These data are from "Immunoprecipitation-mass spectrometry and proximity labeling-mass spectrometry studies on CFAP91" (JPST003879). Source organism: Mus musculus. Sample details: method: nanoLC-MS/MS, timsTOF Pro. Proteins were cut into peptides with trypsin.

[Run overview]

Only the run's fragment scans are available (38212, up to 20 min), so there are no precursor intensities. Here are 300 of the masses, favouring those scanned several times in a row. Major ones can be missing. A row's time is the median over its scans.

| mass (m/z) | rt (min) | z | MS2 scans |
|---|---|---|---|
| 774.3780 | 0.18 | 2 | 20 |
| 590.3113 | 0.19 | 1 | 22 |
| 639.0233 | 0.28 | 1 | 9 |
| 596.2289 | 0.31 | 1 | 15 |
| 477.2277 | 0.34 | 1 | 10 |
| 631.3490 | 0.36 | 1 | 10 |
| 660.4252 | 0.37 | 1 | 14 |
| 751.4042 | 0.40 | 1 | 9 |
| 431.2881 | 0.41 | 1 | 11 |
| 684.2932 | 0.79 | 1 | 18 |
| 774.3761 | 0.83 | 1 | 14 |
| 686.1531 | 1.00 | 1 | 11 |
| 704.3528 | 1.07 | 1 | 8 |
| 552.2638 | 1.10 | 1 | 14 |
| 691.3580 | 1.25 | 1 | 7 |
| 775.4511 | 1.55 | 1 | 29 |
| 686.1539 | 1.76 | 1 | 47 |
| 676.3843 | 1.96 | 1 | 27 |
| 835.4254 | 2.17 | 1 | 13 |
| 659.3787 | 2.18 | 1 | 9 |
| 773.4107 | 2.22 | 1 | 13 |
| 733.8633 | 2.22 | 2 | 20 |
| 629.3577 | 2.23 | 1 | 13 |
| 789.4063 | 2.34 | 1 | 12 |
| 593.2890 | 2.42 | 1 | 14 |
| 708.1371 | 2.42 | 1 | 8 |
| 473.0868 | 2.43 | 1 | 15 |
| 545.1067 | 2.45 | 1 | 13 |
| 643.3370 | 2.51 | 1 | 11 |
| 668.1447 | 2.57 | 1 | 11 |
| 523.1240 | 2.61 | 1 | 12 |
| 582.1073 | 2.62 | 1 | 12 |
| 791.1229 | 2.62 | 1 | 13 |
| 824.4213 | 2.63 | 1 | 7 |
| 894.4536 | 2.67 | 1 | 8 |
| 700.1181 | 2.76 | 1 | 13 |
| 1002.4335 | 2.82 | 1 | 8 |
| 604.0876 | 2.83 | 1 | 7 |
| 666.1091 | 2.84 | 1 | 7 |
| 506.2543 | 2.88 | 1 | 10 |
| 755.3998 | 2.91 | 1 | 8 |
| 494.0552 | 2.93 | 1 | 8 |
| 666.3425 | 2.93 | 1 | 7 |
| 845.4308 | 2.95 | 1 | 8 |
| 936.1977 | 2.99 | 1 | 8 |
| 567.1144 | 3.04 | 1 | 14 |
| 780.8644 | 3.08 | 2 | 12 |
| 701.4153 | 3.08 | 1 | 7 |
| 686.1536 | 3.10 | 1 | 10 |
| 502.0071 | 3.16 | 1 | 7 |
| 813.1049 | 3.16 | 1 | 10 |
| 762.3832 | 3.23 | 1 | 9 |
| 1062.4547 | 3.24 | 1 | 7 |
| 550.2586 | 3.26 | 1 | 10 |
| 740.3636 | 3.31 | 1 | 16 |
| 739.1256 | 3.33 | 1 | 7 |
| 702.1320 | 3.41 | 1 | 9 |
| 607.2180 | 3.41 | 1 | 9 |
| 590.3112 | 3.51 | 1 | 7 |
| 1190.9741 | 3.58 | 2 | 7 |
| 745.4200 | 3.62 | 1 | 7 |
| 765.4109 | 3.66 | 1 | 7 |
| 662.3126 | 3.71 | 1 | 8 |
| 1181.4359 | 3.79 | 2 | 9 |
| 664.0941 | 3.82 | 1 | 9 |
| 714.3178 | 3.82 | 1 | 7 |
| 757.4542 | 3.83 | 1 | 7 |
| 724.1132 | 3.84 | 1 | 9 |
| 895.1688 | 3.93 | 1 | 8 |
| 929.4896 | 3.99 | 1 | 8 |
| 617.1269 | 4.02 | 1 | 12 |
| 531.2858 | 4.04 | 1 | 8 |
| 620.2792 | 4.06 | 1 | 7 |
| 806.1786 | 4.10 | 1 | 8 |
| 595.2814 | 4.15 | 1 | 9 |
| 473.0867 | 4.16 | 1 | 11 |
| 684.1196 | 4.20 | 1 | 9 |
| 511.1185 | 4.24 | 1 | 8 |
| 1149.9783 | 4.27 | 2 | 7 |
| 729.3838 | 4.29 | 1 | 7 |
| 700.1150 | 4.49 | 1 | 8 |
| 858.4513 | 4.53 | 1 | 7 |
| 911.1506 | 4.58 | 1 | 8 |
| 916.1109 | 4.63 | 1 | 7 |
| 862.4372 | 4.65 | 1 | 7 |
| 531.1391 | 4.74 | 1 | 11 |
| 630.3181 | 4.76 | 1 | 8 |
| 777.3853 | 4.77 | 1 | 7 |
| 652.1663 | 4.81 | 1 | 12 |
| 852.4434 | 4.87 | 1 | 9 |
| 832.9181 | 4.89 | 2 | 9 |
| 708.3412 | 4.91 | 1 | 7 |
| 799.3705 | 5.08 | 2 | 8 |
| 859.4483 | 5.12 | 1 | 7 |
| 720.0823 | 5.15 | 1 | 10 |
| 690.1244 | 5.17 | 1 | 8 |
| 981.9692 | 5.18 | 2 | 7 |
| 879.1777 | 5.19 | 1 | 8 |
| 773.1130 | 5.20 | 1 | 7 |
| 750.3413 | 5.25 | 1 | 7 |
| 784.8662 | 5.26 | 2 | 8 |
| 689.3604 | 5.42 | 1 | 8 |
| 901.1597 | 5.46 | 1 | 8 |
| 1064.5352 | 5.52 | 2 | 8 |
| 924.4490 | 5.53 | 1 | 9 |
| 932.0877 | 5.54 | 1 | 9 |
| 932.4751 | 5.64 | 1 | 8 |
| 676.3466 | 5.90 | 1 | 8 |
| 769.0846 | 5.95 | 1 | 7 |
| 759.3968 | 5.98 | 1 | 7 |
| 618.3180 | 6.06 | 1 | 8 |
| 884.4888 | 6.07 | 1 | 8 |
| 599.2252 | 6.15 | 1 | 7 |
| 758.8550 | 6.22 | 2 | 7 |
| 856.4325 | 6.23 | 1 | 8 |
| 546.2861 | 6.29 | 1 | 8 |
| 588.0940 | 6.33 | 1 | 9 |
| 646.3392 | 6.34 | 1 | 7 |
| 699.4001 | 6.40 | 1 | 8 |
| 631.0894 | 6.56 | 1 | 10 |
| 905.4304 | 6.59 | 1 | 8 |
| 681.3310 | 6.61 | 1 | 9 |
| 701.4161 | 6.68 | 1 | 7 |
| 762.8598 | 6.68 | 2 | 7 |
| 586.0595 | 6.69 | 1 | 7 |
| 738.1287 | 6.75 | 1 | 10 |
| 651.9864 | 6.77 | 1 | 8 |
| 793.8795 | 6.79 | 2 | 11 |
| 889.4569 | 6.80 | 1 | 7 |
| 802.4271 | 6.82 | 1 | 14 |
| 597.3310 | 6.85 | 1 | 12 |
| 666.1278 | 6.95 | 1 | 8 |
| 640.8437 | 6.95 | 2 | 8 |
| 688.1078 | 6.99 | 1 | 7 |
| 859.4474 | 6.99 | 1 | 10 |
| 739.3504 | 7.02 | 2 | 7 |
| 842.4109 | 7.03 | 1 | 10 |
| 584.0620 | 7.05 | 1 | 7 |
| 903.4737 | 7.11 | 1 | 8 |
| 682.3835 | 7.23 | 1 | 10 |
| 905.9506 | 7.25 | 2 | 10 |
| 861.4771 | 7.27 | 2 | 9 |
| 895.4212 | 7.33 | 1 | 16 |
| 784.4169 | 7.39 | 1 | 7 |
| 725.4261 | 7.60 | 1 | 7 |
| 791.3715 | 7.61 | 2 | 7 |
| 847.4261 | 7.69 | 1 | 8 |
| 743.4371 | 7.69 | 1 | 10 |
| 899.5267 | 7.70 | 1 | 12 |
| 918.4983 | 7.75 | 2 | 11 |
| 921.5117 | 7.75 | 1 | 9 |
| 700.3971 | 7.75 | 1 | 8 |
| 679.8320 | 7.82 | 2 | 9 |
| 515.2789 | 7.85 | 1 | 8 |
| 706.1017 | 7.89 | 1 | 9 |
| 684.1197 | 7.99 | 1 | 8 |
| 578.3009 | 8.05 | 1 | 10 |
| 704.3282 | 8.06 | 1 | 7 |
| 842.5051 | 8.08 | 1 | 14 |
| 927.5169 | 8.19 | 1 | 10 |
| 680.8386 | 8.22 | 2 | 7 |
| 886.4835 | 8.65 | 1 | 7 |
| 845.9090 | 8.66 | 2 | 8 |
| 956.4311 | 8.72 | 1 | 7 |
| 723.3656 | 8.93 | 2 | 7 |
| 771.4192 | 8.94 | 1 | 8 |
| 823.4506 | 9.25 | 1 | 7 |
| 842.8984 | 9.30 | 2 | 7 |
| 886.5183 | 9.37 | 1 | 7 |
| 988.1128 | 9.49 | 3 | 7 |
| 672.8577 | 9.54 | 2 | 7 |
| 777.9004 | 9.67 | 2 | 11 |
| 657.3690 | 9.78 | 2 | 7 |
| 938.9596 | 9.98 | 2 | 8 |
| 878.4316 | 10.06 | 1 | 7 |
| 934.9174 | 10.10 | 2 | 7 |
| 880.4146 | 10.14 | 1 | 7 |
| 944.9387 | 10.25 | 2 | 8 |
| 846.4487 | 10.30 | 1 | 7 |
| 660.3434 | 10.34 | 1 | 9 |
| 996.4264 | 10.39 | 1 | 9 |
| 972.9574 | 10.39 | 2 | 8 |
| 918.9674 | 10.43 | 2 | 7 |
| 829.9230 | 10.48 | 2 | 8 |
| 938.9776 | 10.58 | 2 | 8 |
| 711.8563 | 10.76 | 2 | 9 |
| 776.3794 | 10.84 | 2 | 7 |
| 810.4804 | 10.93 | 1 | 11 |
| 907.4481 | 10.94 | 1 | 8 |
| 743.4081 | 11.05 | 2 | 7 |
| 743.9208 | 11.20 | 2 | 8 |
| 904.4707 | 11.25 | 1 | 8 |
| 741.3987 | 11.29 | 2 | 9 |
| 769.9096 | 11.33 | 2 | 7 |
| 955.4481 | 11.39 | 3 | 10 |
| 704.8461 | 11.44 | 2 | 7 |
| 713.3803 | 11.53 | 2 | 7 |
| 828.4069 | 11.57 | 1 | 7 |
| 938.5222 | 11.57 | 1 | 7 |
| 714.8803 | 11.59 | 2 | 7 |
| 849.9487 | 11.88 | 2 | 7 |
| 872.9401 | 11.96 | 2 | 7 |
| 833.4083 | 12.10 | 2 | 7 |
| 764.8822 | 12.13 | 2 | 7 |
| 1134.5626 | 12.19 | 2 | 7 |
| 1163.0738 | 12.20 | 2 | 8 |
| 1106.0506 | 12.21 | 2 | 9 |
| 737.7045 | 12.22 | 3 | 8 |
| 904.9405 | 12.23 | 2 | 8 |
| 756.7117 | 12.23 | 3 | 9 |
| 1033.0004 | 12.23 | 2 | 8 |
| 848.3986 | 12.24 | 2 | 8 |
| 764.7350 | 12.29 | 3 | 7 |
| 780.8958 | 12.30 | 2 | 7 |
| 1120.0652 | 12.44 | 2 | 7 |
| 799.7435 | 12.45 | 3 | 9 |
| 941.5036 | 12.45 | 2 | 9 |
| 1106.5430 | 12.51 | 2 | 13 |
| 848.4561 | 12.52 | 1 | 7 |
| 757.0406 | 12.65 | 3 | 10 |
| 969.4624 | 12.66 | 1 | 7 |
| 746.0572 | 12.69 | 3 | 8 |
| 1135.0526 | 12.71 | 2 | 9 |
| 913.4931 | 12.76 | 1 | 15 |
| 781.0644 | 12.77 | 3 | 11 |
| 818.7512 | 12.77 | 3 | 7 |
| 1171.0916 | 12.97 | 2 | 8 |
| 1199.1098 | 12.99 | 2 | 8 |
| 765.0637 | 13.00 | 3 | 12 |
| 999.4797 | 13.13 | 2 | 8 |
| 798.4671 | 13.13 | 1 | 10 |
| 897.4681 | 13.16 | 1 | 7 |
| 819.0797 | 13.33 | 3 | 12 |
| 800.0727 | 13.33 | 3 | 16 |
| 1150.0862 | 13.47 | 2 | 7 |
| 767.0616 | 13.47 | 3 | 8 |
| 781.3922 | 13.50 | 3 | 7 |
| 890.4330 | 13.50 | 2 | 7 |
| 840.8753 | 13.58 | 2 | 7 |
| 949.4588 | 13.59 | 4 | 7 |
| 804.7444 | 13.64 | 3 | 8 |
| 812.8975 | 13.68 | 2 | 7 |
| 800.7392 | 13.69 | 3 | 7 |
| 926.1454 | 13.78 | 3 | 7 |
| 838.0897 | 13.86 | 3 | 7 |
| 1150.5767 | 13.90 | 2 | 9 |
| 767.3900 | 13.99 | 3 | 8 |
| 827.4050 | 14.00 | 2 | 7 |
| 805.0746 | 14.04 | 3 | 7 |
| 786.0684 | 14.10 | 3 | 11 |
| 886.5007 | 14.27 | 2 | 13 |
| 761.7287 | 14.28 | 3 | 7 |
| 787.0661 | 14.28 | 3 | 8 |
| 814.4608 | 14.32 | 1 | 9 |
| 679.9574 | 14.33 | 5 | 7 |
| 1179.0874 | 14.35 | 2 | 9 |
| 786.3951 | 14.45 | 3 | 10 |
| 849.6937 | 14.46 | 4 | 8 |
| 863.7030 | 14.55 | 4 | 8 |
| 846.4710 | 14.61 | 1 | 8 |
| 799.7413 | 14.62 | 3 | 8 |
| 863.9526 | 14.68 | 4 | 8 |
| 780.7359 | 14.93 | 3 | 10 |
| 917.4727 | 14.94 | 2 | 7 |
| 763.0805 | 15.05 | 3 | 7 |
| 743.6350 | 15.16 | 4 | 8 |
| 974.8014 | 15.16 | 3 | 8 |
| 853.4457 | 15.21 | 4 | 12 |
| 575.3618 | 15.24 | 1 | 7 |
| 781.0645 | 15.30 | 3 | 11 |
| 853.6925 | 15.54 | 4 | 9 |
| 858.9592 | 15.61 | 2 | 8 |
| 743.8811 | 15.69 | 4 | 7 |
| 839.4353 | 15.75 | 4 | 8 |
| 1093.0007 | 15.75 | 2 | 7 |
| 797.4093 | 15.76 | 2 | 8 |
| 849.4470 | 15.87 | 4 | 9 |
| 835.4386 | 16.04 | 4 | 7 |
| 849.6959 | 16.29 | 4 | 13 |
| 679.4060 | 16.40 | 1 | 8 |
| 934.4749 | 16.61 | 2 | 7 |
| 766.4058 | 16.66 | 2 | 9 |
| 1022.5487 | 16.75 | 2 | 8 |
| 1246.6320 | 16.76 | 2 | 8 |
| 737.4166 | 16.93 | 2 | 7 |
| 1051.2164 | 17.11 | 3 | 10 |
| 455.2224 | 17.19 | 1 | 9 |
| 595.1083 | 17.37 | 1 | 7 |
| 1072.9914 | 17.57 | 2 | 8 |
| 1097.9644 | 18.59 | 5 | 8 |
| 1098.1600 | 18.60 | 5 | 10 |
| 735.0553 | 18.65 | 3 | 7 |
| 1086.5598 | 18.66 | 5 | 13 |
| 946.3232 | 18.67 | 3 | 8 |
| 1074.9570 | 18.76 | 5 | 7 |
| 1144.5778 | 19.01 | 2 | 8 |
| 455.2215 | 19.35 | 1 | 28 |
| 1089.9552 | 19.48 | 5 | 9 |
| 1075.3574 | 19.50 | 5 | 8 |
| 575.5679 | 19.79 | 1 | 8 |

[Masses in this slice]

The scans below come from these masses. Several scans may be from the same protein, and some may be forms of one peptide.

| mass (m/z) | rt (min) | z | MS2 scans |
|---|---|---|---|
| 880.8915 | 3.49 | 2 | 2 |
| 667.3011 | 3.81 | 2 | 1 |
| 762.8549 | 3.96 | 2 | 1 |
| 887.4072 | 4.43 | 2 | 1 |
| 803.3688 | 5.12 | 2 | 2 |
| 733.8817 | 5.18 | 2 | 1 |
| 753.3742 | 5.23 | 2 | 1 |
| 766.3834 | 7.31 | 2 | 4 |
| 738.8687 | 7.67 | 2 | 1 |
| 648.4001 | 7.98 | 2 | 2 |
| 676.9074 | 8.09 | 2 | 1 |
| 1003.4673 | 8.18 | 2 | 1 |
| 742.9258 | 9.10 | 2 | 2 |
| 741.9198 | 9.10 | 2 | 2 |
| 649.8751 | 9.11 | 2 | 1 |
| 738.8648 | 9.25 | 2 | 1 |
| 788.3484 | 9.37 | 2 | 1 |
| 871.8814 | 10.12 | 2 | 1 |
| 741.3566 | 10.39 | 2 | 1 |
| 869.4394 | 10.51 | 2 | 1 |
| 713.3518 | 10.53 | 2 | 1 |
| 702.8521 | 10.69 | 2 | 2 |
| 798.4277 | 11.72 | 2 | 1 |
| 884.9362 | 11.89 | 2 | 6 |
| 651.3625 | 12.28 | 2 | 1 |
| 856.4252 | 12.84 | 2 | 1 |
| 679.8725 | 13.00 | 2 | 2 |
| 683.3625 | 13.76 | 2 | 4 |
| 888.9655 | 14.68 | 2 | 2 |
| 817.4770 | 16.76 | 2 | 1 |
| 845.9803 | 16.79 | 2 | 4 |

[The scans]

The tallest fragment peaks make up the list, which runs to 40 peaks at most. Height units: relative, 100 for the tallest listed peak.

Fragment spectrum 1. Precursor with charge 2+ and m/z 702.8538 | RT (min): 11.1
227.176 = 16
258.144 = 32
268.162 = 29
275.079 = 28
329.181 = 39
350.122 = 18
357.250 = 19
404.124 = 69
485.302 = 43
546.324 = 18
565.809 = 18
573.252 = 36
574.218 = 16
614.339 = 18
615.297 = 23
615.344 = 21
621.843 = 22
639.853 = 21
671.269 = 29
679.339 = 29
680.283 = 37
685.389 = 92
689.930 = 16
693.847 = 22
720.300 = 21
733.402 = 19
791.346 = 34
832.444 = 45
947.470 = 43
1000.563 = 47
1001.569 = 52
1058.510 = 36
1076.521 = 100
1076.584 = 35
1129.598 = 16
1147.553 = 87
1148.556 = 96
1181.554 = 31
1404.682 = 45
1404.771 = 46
Fragment ions: 357.250 y3 +PIK, 485.302 y4 +Q, 614.339 y5 +E, 685.389 y6 +A, 832.444 y7 +F, 947.470 y8 +D, 1076.521 y9 +E, 1147.553 y10 +A, 258.144 b2 +[+57.0215]-SL, 329.181 b3 +A, 573.252 b5 +ED, 791.346 b7 +FA, 1058.510 y9-H2O, 693.847 precursor-H2O++, 1148.556 y10 isotope
Call: [+57.0215]-SLAEDFAEQPIK 70%
From: Hypoxia up-regulated protein 1 (Hyou1, Q9JKR6), if the peptide is right

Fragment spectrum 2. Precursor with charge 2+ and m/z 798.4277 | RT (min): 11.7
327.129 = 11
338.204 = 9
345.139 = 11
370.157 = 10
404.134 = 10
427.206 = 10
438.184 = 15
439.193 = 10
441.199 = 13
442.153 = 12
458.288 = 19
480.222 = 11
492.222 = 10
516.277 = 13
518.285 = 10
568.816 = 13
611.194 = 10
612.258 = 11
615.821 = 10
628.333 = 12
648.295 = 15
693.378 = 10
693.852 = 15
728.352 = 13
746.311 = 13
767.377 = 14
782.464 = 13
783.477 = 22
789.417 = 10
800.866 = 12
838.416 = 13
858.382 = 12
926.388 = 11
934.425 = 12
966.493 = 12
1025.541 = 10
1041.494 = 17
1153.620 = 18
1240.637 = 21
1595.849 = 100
Fragment ions: 458.288 y4, 782.464 y7 +PNL, 1025.541 y10 +GAD, 1153.620 y11 +Q, 1240.637 y12 +S, 628.333 b6, 338.204 b3-H2O, 789.417 precursor-H2O++, 1595.849 precursor
Call: ELLSQGADPNLPLTK 90%
From: Ankyrin repeat and MYND domain-containing protein 1 (Ankmy1, Q8C0W1)

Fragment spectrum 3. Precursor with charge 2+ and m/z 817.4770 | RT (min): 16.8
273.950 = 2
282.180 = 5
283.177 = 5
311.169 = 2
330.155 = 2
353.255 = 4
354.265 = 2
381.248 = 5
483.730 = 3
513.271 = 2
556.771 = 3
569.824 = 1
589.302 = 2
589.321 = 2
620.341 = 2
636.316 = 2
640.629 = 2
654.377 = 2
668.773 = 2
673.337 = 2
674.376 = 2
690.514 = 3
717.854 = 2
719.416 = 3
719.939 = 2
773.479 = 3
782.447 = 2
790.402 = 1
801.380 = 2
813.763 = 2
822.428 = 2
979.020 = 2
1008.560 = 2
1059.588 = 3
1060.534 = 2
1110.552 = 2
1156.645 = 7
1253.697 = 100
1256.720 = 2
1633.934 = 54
Fragment ions: 620.341 y5, 1059.588 y10, 1156.645 y11 +P, 1253.697 y12 +P, 282.180 b3 +APL, 381.248 b4 +V, 719.416 b8, 569.824 y11-H2O++, 353.255 a4, 1633.934 precursor
Call: APLVPPGSPVVNALFR 90%
From: Inositol-3-phosphate synthase 1 (Isyna1, Q9JHU9)

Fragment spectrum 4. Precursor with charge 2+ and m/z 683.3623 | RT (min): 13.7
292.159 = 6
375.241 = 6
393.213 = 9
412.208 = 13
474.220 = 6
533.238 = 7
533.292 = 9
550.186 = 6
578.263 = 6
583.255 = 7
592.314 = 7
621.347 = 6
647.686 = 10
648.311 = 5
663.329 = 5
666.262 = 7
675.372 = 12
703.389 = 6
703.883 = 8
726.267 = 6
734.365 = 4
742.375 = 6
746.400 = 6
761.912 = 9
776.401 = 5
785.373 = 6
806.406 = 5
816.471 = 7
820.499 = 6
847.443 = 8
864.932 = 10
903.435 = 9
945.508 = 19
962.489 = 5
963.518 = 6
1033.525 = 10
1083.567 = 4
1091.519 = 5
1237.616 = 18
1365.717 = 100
Fragment ions: 703.389 y5, 816.471 y6 +L, 945.508 y7 +E, 1237.616 y9 +YE, 663.329 b5, 962.489 b7 +LW, 1033.525 b8 +A, 393.213 a3, 1365.717 precursor
Call: KYEELLWAWK 99%
From: Angiotensin-converting enzyme (Ace, P09470)

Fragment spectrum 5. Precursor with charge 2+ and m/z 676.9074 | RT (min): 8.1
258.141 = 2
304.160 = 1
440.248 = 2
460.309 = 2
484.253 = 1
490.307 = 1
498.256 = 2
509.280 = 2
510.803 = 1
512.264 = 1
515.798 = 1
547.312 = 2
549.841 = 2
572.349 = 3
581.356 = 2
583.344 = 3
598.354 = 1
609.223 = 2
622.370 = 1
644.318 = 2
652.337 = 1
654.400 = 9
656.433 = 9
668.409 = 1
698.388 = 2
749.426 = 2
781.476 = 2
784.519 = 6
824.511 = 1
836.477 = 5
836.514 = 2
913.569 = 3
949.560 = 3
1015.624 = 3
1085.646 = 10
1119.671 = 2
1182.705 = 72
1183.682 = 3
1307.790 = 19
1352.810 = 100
Fragment ions: 460.309 y4, 656.433 y6 +PV, 784.519 y7 +K, 913.569 y8 +E, 1085.646 y10 +AT, 1182.705 y11 +P, 440.248 b4, 1119.671 b10, 583.344 y11-NH3++, 1352.810 precursor
Call: [+57.0215]-LPATEKPVLLSK 90%
From: Hypoxia up-regulated protein 1 (Hyou1, Q9JKR6)

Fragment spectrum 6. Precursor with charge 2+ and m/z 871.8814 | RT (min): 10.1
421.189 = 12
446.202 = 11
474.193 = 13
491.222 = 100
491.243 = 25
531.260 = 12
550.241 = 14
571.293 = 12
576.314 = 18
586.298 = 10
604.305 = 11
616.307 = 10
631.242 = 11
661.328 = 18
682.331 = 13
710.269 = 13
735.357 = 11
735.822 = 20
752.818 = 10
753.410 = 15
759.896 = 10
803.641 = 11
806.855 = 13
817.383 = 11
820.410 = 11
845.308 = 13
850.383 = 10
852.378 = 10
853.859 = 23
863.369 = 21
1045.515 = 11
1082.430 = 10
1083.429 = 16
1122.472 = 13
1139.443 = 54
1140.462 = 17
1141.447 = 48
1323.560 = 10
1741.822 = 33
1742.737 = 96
Fragment ions: 550.241 y4, 710.269 y5 +C[+57.0215], 1082.430 y9, 1139.443 y10 +G, 1323.560 y12 +AI, 735.822 y13++ +F, 491.222 b5, 604.305 b6 +I, 661.328 b7 +G, 586.298 b6-H2O, 576.314 a6, 863.369 precursor-NH3++, 1742.737 precursor
Call: [+57.0215]-GSAFAIGSDGLC[+57.0215]C[+57.0215]QSR 35%
From: ATP-dependent RNA helicase DDX1 (Ddx1, Q91VR5), if the peptide is right

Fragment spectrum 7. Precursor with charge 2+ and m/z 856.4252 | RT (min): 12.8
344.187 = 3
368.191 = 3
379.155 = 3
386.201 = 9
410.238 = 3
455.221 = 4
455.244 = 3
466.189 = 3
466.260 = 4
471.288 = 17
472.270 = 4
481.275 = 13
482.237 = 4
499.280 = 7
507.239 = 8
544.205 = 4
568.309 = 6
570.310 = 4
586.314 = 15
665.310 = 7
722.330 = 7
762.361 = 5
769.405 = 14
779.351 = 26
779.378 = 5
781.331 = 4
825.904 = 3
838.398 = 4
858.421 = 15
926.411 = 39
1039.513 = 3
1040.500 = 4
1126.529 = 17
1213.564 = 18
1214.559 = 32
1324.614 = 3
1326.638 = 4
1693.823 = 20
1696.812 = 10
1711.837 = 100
Fragment ions: 507.239 y5, 665.310 y7 +GT, 722.330 y8 +G, 779.351 y9 +G, 926.411 y10 +F, 1039.513 y11 +L, 1126.529 y12 +S, 1213.564 y13 +S, 1326.638 y14 +I, 386.201 b4, 499.280 b5 +I, 586.314 b6 +S, 762.361 y16-H2O++, 368.191 b4-H2O, 481.275 b5-H2O, 568.309 b6-H2O, 769.405 b8-NH3, 471.288 a5, 1711.837 precursor
Call: LGNTISSLFGGGTSSDAK 99%
From: Hypoxia up-regulated protein 1 (Hyou1, Q9JKR6)

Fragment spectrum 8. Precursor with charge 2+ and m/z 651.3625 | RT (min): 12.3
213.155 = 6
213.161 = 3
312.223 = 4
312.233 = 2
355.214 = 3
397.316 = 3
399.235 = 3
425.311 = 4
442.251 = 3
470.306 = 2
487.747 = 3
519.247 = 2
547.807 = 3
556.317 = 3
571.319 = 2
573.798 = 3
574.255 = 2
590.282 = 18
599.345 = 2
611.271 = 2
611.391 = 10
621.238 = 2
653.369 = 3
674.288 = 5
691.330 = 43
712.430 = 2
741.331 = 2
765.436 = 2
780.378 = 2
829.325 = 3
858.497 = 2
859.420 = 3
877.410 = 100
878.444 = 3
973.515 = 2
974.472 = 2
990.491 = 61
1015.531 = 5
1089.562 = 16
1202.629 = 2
Fragment ions: 519.247 y4, 590.282 y5 +A, 691.330 y6 +T, 877.410 y7 +W, 990.491 y8 +L, 1089.562 y9 +V, 1202.629 y10 +I, 213.161 b2 +VI, 312.233 b3 +V, 425.311 b4 +L, 611.391 b5 +W, 712.430 b6 +T, 859.420 y7-H2O, 397.316 a4, 399.235 internal VLW
Call: VIVLWTANTER 99%
From: Inositol-3-phosphate synthase 1 (Isyna1, Q9JHU9)

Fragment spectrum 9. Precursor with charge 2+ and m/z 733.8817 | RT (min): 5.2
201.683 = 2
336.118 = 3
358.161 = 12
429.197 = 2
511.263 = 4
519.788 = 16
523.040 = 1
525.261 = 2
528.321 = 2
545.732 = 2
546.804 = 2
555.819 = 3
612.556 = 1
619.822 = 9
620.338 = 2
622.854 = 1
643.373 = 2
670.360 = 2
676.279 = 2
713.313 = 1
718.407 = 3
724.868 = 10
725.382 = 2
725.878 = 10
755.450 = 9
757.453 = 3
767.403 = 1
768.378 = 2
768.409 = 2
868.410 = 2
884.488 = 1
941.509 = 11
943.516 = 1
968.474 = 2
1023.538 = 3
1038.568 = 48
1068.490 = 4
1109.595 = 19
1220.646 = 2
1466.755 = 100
Fragment ions: 528.321 y4, 755.450 y6 +LN, 884.488 y7 +E, 941.509 y8 +G, 1038.568 y9 +P, 519.788 y9++, 1109.595 y10 +A, 619.822 y11++ +E, 358.161 b3 +EVE, 429.197 b4 +A, 511.263 y9-NH3++, 546.804 y10-NH3++, 1220.646 y11-H2O, 724.868 precursor-H2O++, 725.382 precursor-NH3++, 1466.755 precursor
Call: EVEAPGELNQKPR 99%
From: Sodium/potassium-transporting ATPase subunit alpha-4 (Atp1a4, Q9WV27)

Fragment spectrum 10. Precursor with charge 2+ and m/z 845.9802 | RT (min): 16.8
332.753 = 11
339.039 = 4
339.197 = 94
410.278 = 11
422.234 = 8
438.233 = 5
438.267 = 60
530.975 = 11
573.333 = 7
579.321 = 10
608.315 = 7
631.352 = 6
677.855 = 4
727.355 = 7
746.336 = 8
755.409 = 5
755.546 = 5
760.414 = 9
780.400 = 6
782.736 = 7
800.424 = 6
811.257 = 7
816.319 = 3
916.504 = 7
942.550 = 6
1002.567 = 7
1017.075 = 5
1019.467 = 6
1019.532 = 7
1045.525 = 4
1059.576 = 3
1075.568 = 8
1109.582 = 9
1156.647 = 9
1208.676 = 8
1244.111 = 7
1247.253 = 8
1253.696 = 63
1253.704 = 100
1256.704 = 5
Fragment ions: 1002.567 y9, 1059.576 y10 +G, 1156.647 y11 +P, 1253.696 y12 +P, 339.197 b3 +[+57.0215]-APL, 438.267 b4 +V, 1256.704 b13, 438.233 internal PGSPV
Call: [+57.0215]-APLVPPGSPVVNALFR 40%
From: Inositol-3-phosphate synthase 1 (Isyna1, Q9JHU9), if the peptide is right

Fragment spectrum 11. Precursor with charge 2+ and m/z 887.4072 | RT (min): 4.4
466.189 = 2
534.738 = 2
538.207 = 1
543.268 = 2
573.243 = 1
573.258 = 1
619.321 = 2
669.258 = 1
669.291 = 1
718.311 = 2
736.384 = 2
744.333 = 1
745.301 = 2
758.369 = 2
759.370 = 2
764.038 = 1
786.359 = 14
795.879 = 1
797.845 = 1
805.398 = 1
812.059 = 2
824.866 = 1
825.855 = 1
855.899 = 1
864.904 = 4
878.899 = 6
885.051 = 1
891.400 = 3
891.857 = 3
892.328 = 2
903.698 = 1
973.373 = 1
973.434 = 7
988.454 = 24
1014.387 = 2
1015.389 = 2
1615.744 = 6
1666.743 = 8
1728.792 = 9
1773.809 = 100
Fragment ions: 891.400 y8, 988.454 y9 +P, 1615.744 y15, 786.359 b7, 543.268 y5-H2O, 758.369 a7, 878.899 precursor-NH3++, 1773.809 precursor
Call: [+57.0215]-TPESTNVPSDQEPTSK 40%
From: Pericentriolar material 1 protein (Pcm1, Q9R0L6), if the peptide is right

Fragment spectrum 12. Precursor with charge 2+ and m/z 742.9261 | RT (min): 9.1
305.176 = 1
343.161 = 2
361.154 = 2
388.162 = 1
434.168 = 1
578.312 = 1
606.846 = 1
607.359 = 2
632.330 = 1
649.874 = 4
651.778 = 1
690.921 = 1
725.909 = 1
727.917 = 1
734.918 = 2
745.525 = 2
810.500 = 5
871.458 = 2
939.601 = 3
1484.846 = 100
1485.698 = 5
Fragment ions: 810.500 y8, 649.874 y12++, 434.168 b4, 871.458 b8, 1484.846 precursor
Call: SVSC[+57.0215]LKPVPIVGTK 90%
From: Saccharopine dehydrogenase-like oxidoreductase (Sccpdh, Q8R127)

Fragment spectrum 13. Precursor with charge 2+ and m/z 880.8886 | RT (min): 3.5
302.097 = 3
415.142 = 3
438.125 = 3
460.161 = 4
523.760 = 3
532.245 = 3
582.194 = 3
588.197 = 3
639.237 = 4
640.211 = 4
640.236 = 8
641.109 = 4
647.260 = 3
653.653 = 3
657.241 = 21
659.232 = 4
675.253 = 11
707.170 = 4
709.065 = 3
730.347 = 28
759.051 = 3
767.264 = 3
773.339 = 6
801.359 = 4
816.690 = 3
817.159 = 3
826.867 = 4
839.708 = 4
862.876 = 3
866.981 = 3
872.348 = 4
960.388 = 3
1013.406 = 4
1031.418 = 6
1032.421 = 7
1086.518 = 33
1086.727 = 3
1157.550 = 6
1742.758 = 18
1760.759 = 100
Fragment ions: 532.245 y4, 730.347 y6 +PT, 1086.518 y10, 1157.550 y11 +A, 773.339 y15++, 460.161 b4, 675.253 b7 +GSA, 960.388 b10 +PST, 1031.418 b11 +A, 657.241 b7-H2O, 1013.406 b11-H2O, 647.260 a7, 1760.759 precursor, 302.097 internal EN[+0.9840]G, 1032.421 b11 isotope
Call: NTEN[+0.9840]GSAPSTAPTDQNR 85%
From: E3 ubiquitin-protein ligase RNF126 (Rnf126, Q91YL2)

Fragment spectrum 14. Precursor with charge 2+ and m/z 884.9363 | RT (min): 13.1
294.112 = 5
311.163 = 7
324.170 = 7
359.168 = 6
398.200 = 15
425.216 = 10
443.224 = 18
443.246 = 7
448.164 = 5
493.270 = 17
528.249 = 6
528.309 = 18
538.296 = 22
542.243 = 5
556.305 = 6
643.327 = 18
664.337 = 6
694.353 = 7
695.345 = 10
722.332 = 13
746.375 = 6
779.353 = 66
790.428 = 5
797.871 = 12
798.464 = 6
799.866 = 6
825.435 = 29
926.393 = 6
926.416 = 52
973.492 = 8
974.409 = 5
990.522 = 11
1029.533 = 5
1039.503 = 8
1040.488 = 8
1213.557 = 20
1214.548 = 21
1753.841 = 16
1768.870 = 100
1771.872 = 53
Fragment ions: 722.332 y8, 779.353 y9 +G, 926.416 y10 +F, 1039.503 y11 +L, 1213.557 y13 +SS, 443.224 b4, 556.305 b5 +I, 990.522 b9, 324.170 b3-H2O, 425.216 b4-H2O, 538.296 b5-H2O, 825.435 b8-H2O, 973.492 b9-NH3, 1029.533 b10-H2O, 528.309 a5, 1768.870 precursor
Call: [+57.0215]-LGNTISSLFGGGTSSDAK 30%
From: Hypoxia up-regulated protein 1 (Hyou1, Q9JKR6), if the peptide is right

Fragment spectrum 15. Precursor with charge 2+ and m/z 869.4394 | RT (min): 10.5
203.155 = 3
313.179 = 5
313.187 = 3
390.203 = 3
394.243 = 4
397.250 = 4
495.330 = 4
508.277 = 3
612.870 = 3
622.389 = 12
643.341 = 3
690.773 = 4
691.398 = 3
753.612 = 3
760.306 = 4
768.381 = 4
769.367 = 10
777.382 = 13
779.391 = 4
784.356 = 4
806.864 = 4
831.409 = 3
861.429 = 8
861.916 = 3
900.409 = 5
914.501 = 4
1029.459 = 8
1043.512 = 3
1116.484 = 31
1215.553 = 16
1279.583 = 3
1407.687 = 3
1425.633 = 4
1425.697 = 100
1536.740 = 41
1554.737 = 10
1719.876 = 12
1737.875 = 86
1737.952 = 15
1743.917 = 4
Fragment ions: 900.409 y7, 1029.459 y8 +E, 1116.484 y9 +S, 1215.553 y10 +V, 1425.697 y12 +PI, 777.382 y13++ +Q, 313.187 b3 +ALQ, 622.389 b6 +PIV, 1407.687 y12-H2O, 1536.740 y13-NH3, 768.381 y13-H2O++, 1737.875 precursor
Call: ALQPIVSEEEWAHTK 90%
From: Carnitine O-acetyltransferase (Crat, P47934)

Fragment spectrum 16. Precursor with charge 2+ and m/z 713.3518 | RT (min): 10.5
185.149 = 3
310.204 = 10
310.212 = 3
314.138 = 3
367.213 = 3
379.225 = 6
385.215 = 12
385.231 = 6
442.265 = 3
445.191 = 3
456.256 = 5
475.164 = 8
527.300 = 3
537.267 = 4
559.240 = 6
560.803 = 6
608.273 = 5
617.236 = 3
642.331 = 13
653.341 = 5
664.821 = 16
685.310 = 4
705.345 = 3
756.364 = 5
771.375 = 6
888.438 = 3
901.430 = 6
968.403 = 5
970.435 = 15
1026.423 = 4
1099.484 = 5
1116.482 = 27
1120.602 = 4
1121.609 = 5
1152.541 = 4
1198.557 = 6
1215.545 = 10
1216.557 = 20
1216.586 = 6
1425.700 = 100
Against scan 15, this peptide measures about 312.18 Da lighter. Recurring here: that scan's y9 and y10. Moved by the same mass: that scan's b6 to 310.212 (b3 here).
Fragment ions: 385.215 y3 +HTK, 456.256 y4 +A, 642.331 y5 +W, 771.375 y6 +E, 1116.482 y9 +SEE, 1215.545 y10 +V, 608.273 y10++, 664.821 y11++ +I, 310.212 b3 +PIV, 970.435 b8, 367.213 y3-H2O, 1099.484 y9-NH3, 1198.557 y10-NH3, 379.225 b4-H2O, 445.191 internal VSEE, 475.164 internal SEEE
Call: PIVSEEEWAHTK 99%
From: Carnitine O-acetyltransferase (Crat, P47934)

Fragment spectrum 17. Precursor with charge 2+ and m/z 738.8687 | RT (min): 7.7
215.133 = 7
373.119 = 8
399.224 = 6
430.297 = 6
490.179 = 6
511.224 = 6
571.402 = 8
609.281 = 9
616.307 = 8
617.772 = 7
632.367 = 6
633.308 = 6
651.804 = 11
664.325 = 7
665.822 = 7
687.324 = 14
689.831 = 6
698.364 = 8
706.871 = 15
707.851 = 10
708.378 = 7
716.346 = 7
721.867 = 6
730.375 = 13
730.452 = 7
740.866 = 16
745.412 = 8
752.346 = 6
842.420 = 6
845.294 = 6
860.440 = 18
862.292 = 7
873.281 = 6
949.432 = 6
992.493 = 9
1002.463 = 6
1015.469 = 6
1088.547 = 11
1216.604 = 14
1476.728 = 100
Fragment ions: 430.297 y4, 745.412 y7 +NNS, 860.440 y8 +D, 1088.547 y10 +DL, 1216.604 y11 +Q, 842.420 y8-H2O, 1476.728 precursor
Call: LM[+15.9949]QDLDNNSIAVK 90%
From: Pericentriolar material 1 protein (Pcm1, Q9R0L6)

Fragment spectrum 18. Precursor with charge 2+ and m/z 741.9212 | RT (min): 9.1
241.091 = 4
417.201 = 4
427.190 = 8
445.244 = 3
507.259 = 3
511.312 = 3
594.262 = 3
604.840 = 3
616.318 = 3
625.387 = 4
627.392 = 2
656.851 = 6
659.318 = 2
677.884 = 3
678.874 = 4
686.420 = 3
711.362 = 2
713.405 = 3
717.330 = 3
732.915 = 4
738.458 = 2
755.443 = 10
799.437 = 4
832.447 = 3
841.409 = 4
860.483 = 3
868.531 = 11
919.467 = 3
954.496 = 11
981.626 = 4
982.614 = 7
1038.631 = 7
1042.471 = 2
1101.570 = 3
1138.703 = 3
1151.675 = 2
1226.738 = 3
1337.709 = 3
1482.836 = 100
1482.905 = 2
Fragment ions: no ion series assigned
Call: none found

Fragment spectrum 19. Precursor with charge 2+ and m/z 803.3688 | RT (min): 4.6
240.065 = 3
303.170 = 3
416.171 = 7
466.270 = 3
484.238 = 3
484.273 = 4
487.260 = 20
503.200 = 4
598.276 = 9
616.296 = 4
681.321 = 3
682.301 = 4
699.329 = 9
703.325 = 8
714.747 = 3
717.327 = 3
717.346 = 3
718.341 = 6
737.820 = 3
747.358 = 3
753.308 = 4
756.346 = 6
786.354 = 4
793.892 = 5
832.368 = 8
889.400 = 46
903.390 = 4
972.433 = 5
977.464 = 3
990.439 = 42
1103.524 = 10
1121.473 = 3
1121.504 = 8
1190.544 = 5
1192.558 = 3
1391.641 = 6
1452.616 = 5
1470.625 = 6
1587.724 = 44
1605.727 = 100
Fragment ions: 487.260 y4, 703.325 y6 +SE, 832.368 y7 +E, 889.400 y8 +G, 1103.524 y10 +LT, 1190.544 y11 +S, 1391.641 y13 +NS, 416.171 b4, 503.200 b5 +S, 616.296 b6 +L, 717.346 b7 +T, 903.390 b9 +GE, 990.439 b10 +S, 598.276 b6-H2O, 699.329 b7-H2O, 756.346 b8-H2O, 972.433 b10-H2O, 1605.727 precursor
Call: VDNSSLTGESEPQSR 99%
From: Sodium/potassium-transporting ATPase subunit alpha-4 (Atp1a4, Q9WV27)

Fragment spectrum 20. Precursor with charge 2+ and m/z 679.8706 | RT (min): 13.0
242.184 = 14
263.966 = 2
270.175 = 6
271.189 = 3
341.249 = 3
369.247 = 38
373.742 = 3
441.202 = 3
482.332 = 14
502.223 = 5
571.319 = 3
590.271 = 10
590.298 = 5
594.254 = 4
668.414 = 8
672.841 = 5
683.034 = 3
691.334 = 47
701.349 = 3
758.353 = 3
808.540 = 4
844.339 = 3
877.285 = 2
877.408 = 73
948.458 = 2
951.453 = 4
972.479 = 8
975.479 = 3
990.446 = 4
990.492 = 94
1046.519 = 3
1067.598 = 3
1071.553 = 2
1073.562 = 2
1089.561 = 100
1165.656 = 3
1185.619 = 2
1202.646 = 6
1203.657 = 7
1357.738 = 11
Compared with scan 8, this peptide measures about 57.02 Da heavier. Shared peaks include scan 8's y6, y7, y8, y9 and y10. Shifted by that mass: that scan's b2 to 270.175, b3 to 369.247, b4 to 482.332, b5 to 668.414.
Fragment ions: 691.334 y6, 877.408 y7 +W, 990.492 y8 +L, 1089.561 y9 +V, 1202.646 y10 +I, 270.175 b2 +[+57.0215]-VI, 369.247 b3 +V, 482.332 b4 +L, 668.414 b5 +W, 502.223 y4-NH3, 972.479 y8-H2O, 1071.553 y9-H2O, 1185.619 y10-NH3, 242.184 a2, 341.249 a3, 1203.657 y10 isotope
Call: [+57.0215]-VIVLWTANTER 90%
From: Inositol-3-phosphate synthase 1 (Isyna1, Q9JHU9)

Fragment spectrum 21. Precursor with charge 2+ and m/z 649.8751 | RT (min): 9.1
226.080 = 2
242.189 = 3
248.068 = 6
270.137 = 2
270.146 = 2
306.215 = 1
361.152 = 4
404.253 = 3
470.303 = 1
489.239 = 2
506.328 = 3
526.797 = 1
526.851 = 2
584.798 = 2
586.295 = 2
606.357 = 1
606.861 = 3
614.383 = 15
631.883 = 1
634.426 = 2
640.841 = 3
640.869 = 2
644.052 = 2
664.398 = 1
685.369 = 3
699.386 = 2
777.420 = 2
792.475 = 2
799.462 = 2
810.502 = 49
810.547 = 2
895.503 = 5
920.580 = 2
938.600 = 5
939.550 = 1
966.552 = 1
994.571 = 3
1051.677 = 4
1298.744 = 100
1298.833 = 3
Against scan 12, the neutral mass is about 186.10 Da lighter. Shared peaks include that scan's y8. Moved by the same mass: scan 12's b4 to 248.068 (b2 here), b8 to 685.369 (b6 here).
Fragment ions: 404.253 y4, 614.383 y6 +PI, 810.502 y8 +PV, 938.600 y9 +K, 1051.677 y10 +L, 606.357 y11++ +C[+57.0215], 248.068 b2 +SC[+57.0215], 361.152 b3 +L, 489.239 b4 +K, 586.295 b5 +P, 685.369 b6 +V, 895.503 b8 +PI, 994.571 b9 +V, 920.580 y9-H2O, 640.869 precursor-H2O++, 1298.744 precursor, 506.328 internal PVPIV
Call: SC[+57.0215]LKPVPIVGTK 99%
From: Saccharopine dehydrogenase-like oxidoreductase (Sccpdh, Q8R127)

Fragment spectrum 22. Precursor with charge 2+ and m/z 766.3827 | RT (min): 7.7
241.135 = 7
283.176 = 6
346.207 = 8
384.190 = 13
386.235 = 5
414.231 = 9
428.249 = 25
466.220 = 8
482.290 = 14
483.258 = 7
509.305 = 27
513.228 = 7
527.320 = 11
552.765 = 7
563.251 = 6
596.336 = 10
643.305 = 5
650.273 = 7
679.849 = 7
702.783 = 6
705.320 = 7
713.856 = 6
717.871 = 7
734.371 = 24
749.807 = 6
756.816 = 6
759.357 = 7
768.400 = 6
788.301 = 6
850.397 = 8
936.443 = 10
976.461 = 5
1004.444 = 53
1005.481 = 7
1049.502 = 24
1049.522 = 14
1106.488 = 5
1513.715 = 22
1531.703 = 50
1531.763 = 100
Fragment ions: 734.371 y7, 936.443 y9 +SD, 1049.522 y10 +L, 717.871 y14++, 384.190 b4, 483.258 b5 +V, 596.336 b6 +L
Call: PAQSVLSDGISQSSR 80%
From: Dynein axonemal heavy chain 8 (Dnah8, Q91XQ0), if the peptide is right

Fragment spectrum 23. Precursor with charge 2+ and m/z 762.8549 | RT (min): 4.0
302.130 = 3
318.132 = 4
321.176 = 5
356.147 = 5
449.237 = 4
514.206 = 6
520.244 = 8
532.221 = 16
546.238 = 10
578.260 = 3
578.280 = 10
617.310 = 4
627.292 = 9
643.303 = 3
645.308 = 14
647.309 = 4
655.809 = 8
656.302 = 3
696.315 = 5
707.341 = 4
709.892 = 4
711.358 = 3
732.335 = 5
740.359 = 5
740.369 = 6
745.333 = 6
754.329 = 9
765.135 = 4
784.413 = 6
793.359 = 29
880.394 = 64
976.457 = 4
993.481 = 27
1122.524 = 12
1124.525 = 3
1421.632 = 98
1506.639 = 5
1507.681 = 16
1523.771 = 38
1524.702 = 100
Fragment ions: 321.176 y3 +SSK, 449.237 y4 +Q, 578.280 y5 +E, 793.359 y7 +SQ, 880.394 y8 +S, 993.481 y9 +L, 1122.524 y10 +E, 655.809 y12++ +ST, 302.130 b3 +VDS, 532.221 b5 +TE, 645.308 b6 +L, 732.335 b7 +S, 976.457 y9-NH3, 514.206 b5-H2O, 627.292 b6-H2O, 617.310 a6, 754.329 precursor-NH3++, 1524.702 precursor
Call: VDSTELSSQEQSSK 99%
From: Acrosomal protein KIAA1210 (Kiaa1210, E9Q0C6)

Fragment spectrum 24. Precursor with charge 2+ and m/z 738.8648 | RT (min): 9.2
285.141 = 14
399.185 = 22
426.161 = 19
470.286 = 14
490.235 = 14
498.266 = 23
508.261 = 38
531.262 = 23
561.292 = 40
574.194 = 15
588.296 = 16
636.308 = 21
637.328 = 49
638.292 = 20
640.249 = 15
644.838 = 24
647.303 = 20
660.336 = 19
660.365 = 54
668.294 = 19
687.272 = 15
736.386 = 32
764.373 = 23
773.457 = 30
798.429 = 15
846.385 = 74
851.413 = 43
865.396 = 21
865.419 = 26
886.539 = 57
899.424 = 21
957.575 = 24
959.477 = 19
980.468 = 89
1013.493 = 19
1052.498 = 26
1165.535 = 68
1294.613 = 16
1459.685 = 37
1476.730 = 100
Fragment ions: 561.292 y7, 660.365 y8 +V, 773.457 y9 +L, 886.539 y10 +L, 957.575 y11 +A, 644.838 y14++ +C[+57.0215]GN, 470.286 y11-H2O++, 574.194 b6-NH3, 687.272 b7-NH3, 899.424 b9-NH3
Call: TSC[+57.0215]GNALLVGVGGSGK 90%
From: Dynein axonemal heavy chain 8 (Dnah8, Q91XQ0)

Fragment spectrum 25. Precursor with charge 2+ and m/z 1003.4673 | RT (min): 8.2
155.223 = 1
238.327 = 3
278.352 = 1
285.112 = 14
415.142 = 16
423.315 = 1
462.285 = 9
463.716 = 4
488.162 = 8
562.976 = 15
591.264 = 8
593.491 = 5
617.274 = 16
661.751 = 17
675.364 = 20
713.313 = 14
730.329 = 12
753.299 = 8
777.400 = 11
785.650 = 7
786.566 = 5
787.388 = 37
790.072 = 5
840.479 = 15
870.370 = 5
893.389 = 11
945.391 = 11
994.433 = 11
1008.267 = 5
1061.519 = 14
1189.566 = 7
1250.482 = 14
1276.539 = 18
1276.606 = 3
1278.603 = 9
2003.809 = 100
Fragment ions: 591.264 y5, 1061.519 y10, 1189.566 y12 +AG, 1276.606 y13 +S, 787.388 y16++ +PTV, 730.329 b7, 945.391 b10 +SAG, 415.142 b4-H2O, 870.370 b9-H2O
Call: TDSEPTVSAGQTGLADATER 90%
From: Spermatogenesis-associated protein 21 (Spata21, Q8BHW6)

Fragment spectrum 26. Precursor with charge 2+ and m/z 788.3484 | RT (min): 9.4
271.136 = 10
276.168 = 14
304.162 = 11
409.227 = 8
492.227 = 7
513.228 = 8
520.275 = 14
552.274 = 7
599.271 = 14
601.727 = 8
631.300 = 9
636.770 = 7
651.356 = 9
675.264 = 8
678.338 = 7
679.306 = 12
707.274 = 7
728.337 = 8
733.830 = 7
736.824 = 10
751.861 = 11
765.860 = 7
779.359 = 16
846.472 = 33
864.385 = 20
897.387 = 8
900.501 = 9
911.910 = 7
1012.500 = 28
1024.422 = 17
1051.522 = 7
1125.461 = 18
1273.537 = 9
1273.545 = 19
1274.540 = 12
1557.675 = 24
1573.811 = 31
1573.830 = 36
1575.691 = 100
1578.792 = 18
Fragment ions: 679.306 y6, 864.385 y8 +NA, 1024.422 y9 +C[+57.0215], 1125.461 y10 +T, 636.770 y11++ +F, 304.162 b2 +[+57.0215]-VF, 552.274 b4 +FT, 897.387 b7 +C[+57.0215]NA, 276.168 a2, 1575.691 precursor
Call: [+57.0215]-VFFTC[+57.0215]NAC[+57.0215]GESVK 35%
From: Cell growth-regulating nucleolar protein (Lyar, Q08288), if the peptide is right

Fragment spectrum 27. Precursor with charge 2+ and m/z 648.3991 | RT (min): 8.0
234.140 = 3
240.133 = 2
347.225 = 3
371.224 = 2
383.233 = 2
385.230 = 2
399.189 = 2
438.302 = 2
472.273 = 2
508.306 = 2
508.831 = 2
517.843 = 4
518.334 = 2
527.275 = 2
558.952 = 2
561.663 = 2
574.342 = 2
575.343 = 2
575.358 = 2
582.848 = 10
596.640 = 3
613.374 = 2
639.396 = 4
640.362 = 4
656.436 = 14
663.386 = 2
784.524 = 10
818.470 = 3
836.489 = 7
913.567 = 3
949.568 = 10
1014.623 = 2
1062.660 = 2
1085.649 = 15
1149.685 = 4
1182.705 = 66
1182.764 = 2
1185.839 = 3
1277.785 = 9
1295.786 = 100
Compared with scan 5, this peptide measures about 57.02 Da lighter. Shared peaks include scan 5's y6, y7, y8, y10 and y11. Shifted by that mass: that scan's b4 to 383.233, b10 to 1062.660.
Fragment ions: 234.140 y2 +SK, 347.225 y3 +L, 656.436 y6 +PVL, 784.524 y7 +K, 913.567 y8 +E, 1014.623 y9 +T, 1085.649 y10 +A, 1182.705 y11 +P, 383.233 b4, 640.362 b6 +EK, 836.489 b8 +PV, 949.568 b9 +L, 1062.660 b10 +L, 1149.685 b11 +S, 575.343 b11++, 582.848 y11-H2O++, 818.470 b8-H2O, 639.396 precursor-H2O++, 1295.786 precursor
Call: LPATEKPVLLSK 99%
From: Hypoxia up-regulated protein 1 (Hyou1, Q9JKR6)

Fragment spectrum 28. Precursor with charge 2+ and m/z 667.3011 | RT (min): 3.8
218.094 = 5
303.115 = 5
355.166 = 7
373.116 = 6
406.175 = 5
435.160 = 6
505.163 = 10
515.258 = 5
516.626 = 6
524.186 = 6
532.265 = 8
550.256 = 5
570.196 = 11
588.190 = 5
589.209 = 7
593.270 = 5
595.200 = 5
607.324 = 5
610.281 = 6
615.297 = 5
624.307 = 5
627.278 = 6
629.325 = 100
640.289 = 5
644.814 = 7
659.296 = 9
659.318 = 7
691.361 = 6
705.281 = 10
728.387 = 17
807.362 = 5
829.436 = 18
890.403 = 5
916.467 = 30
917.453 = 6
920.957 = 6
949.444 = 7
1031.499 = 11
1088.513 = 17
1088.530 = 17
Fragment ions: 532.265 y4, 629.325 y5 +P, 728.387 y6 +V, 829.436 y7 +T, 916.467 y8 +S, 1031.499 y9 +D, 1088.530 y10 +G, 610.281 y11++ +M, 303.115 b3 +[+57.0215]-GMG, 505.163 b5 +DS, 705.281 b7 +TV, 218.094 a2
Call: [+57.0215]-GMGDSTVPEQQK 85%
From: Carnitine O-acetyltransferase (Crat, P47934)

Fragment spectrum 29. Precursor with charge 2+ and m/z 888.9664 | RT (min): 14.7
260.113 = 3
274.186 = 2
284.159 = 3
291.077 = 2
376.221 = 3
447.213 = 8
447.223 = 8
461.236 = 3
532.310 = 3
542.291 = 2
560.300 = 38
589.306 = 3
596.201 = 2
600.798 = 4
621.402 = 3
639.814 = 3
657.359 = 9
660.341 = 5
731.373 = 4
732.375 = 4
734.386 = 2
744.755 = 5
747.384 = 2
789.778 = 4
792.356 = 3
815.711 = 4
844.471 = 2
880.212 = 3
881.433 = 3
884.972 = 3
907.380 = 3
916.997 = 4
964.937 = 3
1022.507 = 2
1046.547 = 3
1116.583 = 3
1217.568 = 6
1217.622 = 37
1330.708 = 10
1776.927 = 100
Fragment ions: 589.306 y5, 660.341 y6 +A, 731.373 y7 +A, 844.471 y8 +I, 1217.622 y11 +PEF, 1330.708 y12 +I, 747.384 y13++ +Y, 284.159 b3 +PSV, 447.223 b4 +Y, 560.300 b5 +I, 657.359 b6 +P, 1046.547 b9 +EFI, 600.798 y11-NH3++, 542.291 b5-H2O, 532.310 a5, 1776.927 precursor, 376.221 internal VYI, 461.236 internal EFIA
Call: PSVYIPEFIAANQTAR 99%
From: Inositol-3-phosphate synthase 1 (Isyna1, Q9JHU9)

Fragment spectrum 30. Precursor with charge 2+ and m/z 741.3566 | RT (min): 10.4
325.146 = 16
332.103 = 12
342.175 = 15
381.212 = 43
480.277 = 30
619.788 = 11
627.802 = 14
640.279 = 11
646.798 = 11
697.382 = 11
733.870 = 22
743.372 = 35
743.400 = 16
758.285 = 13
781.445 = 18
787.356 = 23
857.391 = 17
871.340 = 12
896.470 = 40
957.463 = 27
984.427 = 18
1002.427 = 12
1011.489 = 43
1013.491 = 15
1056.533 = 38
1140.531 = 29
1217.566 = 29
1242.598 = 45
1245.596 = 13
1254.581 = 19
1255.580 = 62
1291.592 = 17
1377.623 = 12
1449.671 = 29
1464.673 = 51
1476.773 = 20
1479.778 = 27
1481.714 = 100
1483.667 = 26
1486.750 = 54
Fragment ions: 381.212 y3 +FSK, 480.277 y4 +V, 781.445 y7 +TSL, 896.470 y8 +D, 1011.489 y9 +D, 1140.531 y10 +E, 1254.581 y11 +N, 627.802 y11++, 342.175 b3 +NLN, 1002.427 b9, 325.146 b3-NH3, 871.340 b8-H2O, 984.427 b9-H2O, 1481.714 precursor
Call: NLNEDDTSLVFSK 99%
From: Neurolysin, mitochondrial (Nln, Q91YP2)

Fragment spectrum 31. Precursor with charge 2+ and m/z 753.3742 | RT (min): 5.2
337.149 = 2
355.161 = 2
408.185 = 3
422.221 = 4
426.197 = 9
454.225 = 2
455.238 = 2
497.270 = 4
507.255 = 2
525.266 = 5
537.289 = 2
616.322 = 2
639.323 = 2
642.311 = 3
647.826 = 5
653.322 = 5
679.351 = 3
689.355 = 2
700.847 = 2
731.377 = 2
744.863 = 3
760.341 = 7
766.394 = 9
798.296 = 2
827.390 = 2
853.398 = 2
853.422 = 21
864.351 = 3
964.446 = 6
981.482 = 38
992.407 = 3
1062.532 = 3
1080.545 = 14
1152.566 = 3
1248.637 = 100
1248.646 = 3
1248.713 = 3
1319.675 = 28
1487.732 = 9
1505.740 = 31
Fragment ions: 422.221 y4, 679.351 y7 +SGL, 766.394 y8 +S, 853.422 y9 +S, 981.482 y10 +Q, 1080.545 y11 +V, 1248.646 y13 +PA, 1319.675 y14 +A, 355.161 b4, 426.197 b5 +A, 525.266 b6 +V, 653.322 b7 +Q, 827.390 b9 +SS, 964.446 y10-NH3, 1062.532 y11-H2O, 337.149 b4-H2O, 408.185 b5-H2O, 507.255 b6-H2O, 497.270 a6, 744.863 precursor-NH3++, 1505.740 precursor
Call: ADAPAVQSSSGLSSTK 99%
From: Spermatogenesis-associated protein 21 (Spata21, Q8BHW6)

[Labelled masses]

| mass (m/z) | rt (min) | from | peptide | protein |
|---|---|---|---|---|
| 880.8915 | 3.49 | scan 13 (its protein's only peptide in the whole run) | NTEN[+0.9840]GSAPSTAPTDQNR | Rnf126 (rests on one peptide) |
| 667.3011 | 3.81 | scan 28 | [+57.0215]-GMGDSTVPEQQK | Crat |
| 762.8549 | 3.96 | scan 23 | VDSTELSSQEQSSK | Kiaa1210 |
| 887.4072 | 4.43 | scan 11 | [+57.0215]-TPESTNVPSDQEPTSK (only a guess) | Pcm1, if the peptide is right |
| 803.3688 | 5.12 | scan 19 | VDNSSLTGESEPQSR | Atp1a4 |
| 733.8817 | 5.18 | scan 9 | EVEAPGELNQKPR | Atp1a4 |
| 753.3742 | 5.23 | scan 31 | ADAPAVQSSSGLSSTK | Spata21 |
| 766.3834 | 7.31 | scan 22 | PAQSVLSDGISQSSR (uncertain) | Dnah8, if the peptide is right |
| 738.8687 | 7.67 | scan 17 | LM[+15.9949]QDLDNNSIAVK | Pcm1 |
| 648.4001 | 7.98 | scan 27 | LPATEKPVLLSK | Hyou1 |
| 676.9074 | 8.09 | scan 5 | [+57.0215]-LPATEKPVLLSK | Hyou1 |
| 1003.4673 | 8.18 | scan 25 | TDSEPTVSAGQTGLADATER | Spata21 |
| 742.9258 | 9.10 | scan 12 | SVSC[+57.0215]LKPVPIVGTK | Sccpdh |
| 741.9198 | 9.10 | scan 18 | not assigned | - |
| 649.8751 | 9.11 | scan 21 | SC[+57.0215]LKPVPIVGTK | Sccpdh |
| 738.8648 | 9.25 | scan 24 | TSC[+57.0215]GNALLVGVGGSGK | Dnah8 |
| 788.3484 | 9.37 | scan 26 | [+57.0215]-VFFTC[+57.0215]NAC[+57.0215]GESVK (only a guess) | Lyar, if the peptide is right |
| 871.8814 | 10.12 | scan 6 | [+57.0215]-GSAFAIGSDGLC[+57.0215]C[+57.0215]QSR (only a guess) | Ddx1, if the peptide is right |
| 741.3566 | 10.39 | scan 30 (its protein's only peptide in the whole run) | NLNEDDTSLVFSK | Nln (rests on one peptide) |
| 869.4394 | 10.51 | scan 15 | ALQPIVSEEEWAHTK | Crat |
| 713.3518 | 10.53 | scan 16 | PIVSEEEWAHTK | Crat |
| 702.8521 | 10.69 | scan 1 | [+57.0215]-SLAEDFAEQPIK (uncertain) | Hyou1, if the peptide is right |
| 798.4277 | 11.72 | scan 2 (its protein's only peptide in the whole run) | ELLSQGADPNLPLTK | Ankmy1 (rests on one peptide) |
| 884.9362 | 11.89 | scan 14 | [+57.0215]-LGNTISSLFGGGTSSDAK (only a guess) | Hyou1, if the peptide is right |
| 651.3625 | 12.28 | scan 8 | VIVLWTANTER | Isyna1 |
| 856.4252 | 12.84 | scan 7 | LGNTISSLFGGGTSSDAK | Hyou1 |
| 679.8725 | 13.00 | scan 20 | [+57.0215]-VIVLWTANTER | Isyna1 |
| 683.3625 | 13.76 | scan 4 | KYEELLWAWK | Ace |
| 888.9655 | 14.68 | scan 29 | PSVYIPEFIAANQTAR | Isyna1 |
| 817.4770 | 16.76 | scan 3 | APLVPPGSPVVNALFR | Isyna1 |
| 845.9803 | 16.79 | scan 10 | [+57.0215]-APLVPPGSPVVNALFR (only a guess) | Isyna1, if the peptide is right |

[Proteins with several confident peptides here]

- Scans 3, 8, 20 and 29: 3 peptides of Inositol-3-phosphate synthase 1 (Isyna1, Q9JHU9). These scans cover residues 176-191, 223-233 and 466-481 of its 557 residues. Scan 10 may belong here too.
- Scans 5, 7 and 27: 2 peptides of Hypoxia up-regulated protein 1 (Hyou1, Q9JKR6). These scans cover residues 577-594 and 878-889 of its 999 residues. Scans 1 and 14 may belong here too.
- Scans 9 and 19: 2 peptides of Sodium/potassium-transporting ATPase subunit alpha-4 (Atp1a4, Q9WV27). These scans cover residues 8-20 and 223-237 of its 1032 residues.
- Scans 12 and 21: 2 peptides of Saccharopine dehydrogenase-like oxidoreductase (Sccpdh, Q8R127). These scans cover residues 215-228 of its 429 residues.
- Scans 15, 16 and 28: 3 peptides of Carnitine O-acetyltransferase (Crat, P47934). These scans cover residues 53-67 and 481-492 of its 626 residues.
- Scans 25 and 31: 2 peptides of Spermatogenesis-associated protein 21 (Spata21, Q8BHW6). These scans cover residues 14-29 and 32-51 of its 681 residues.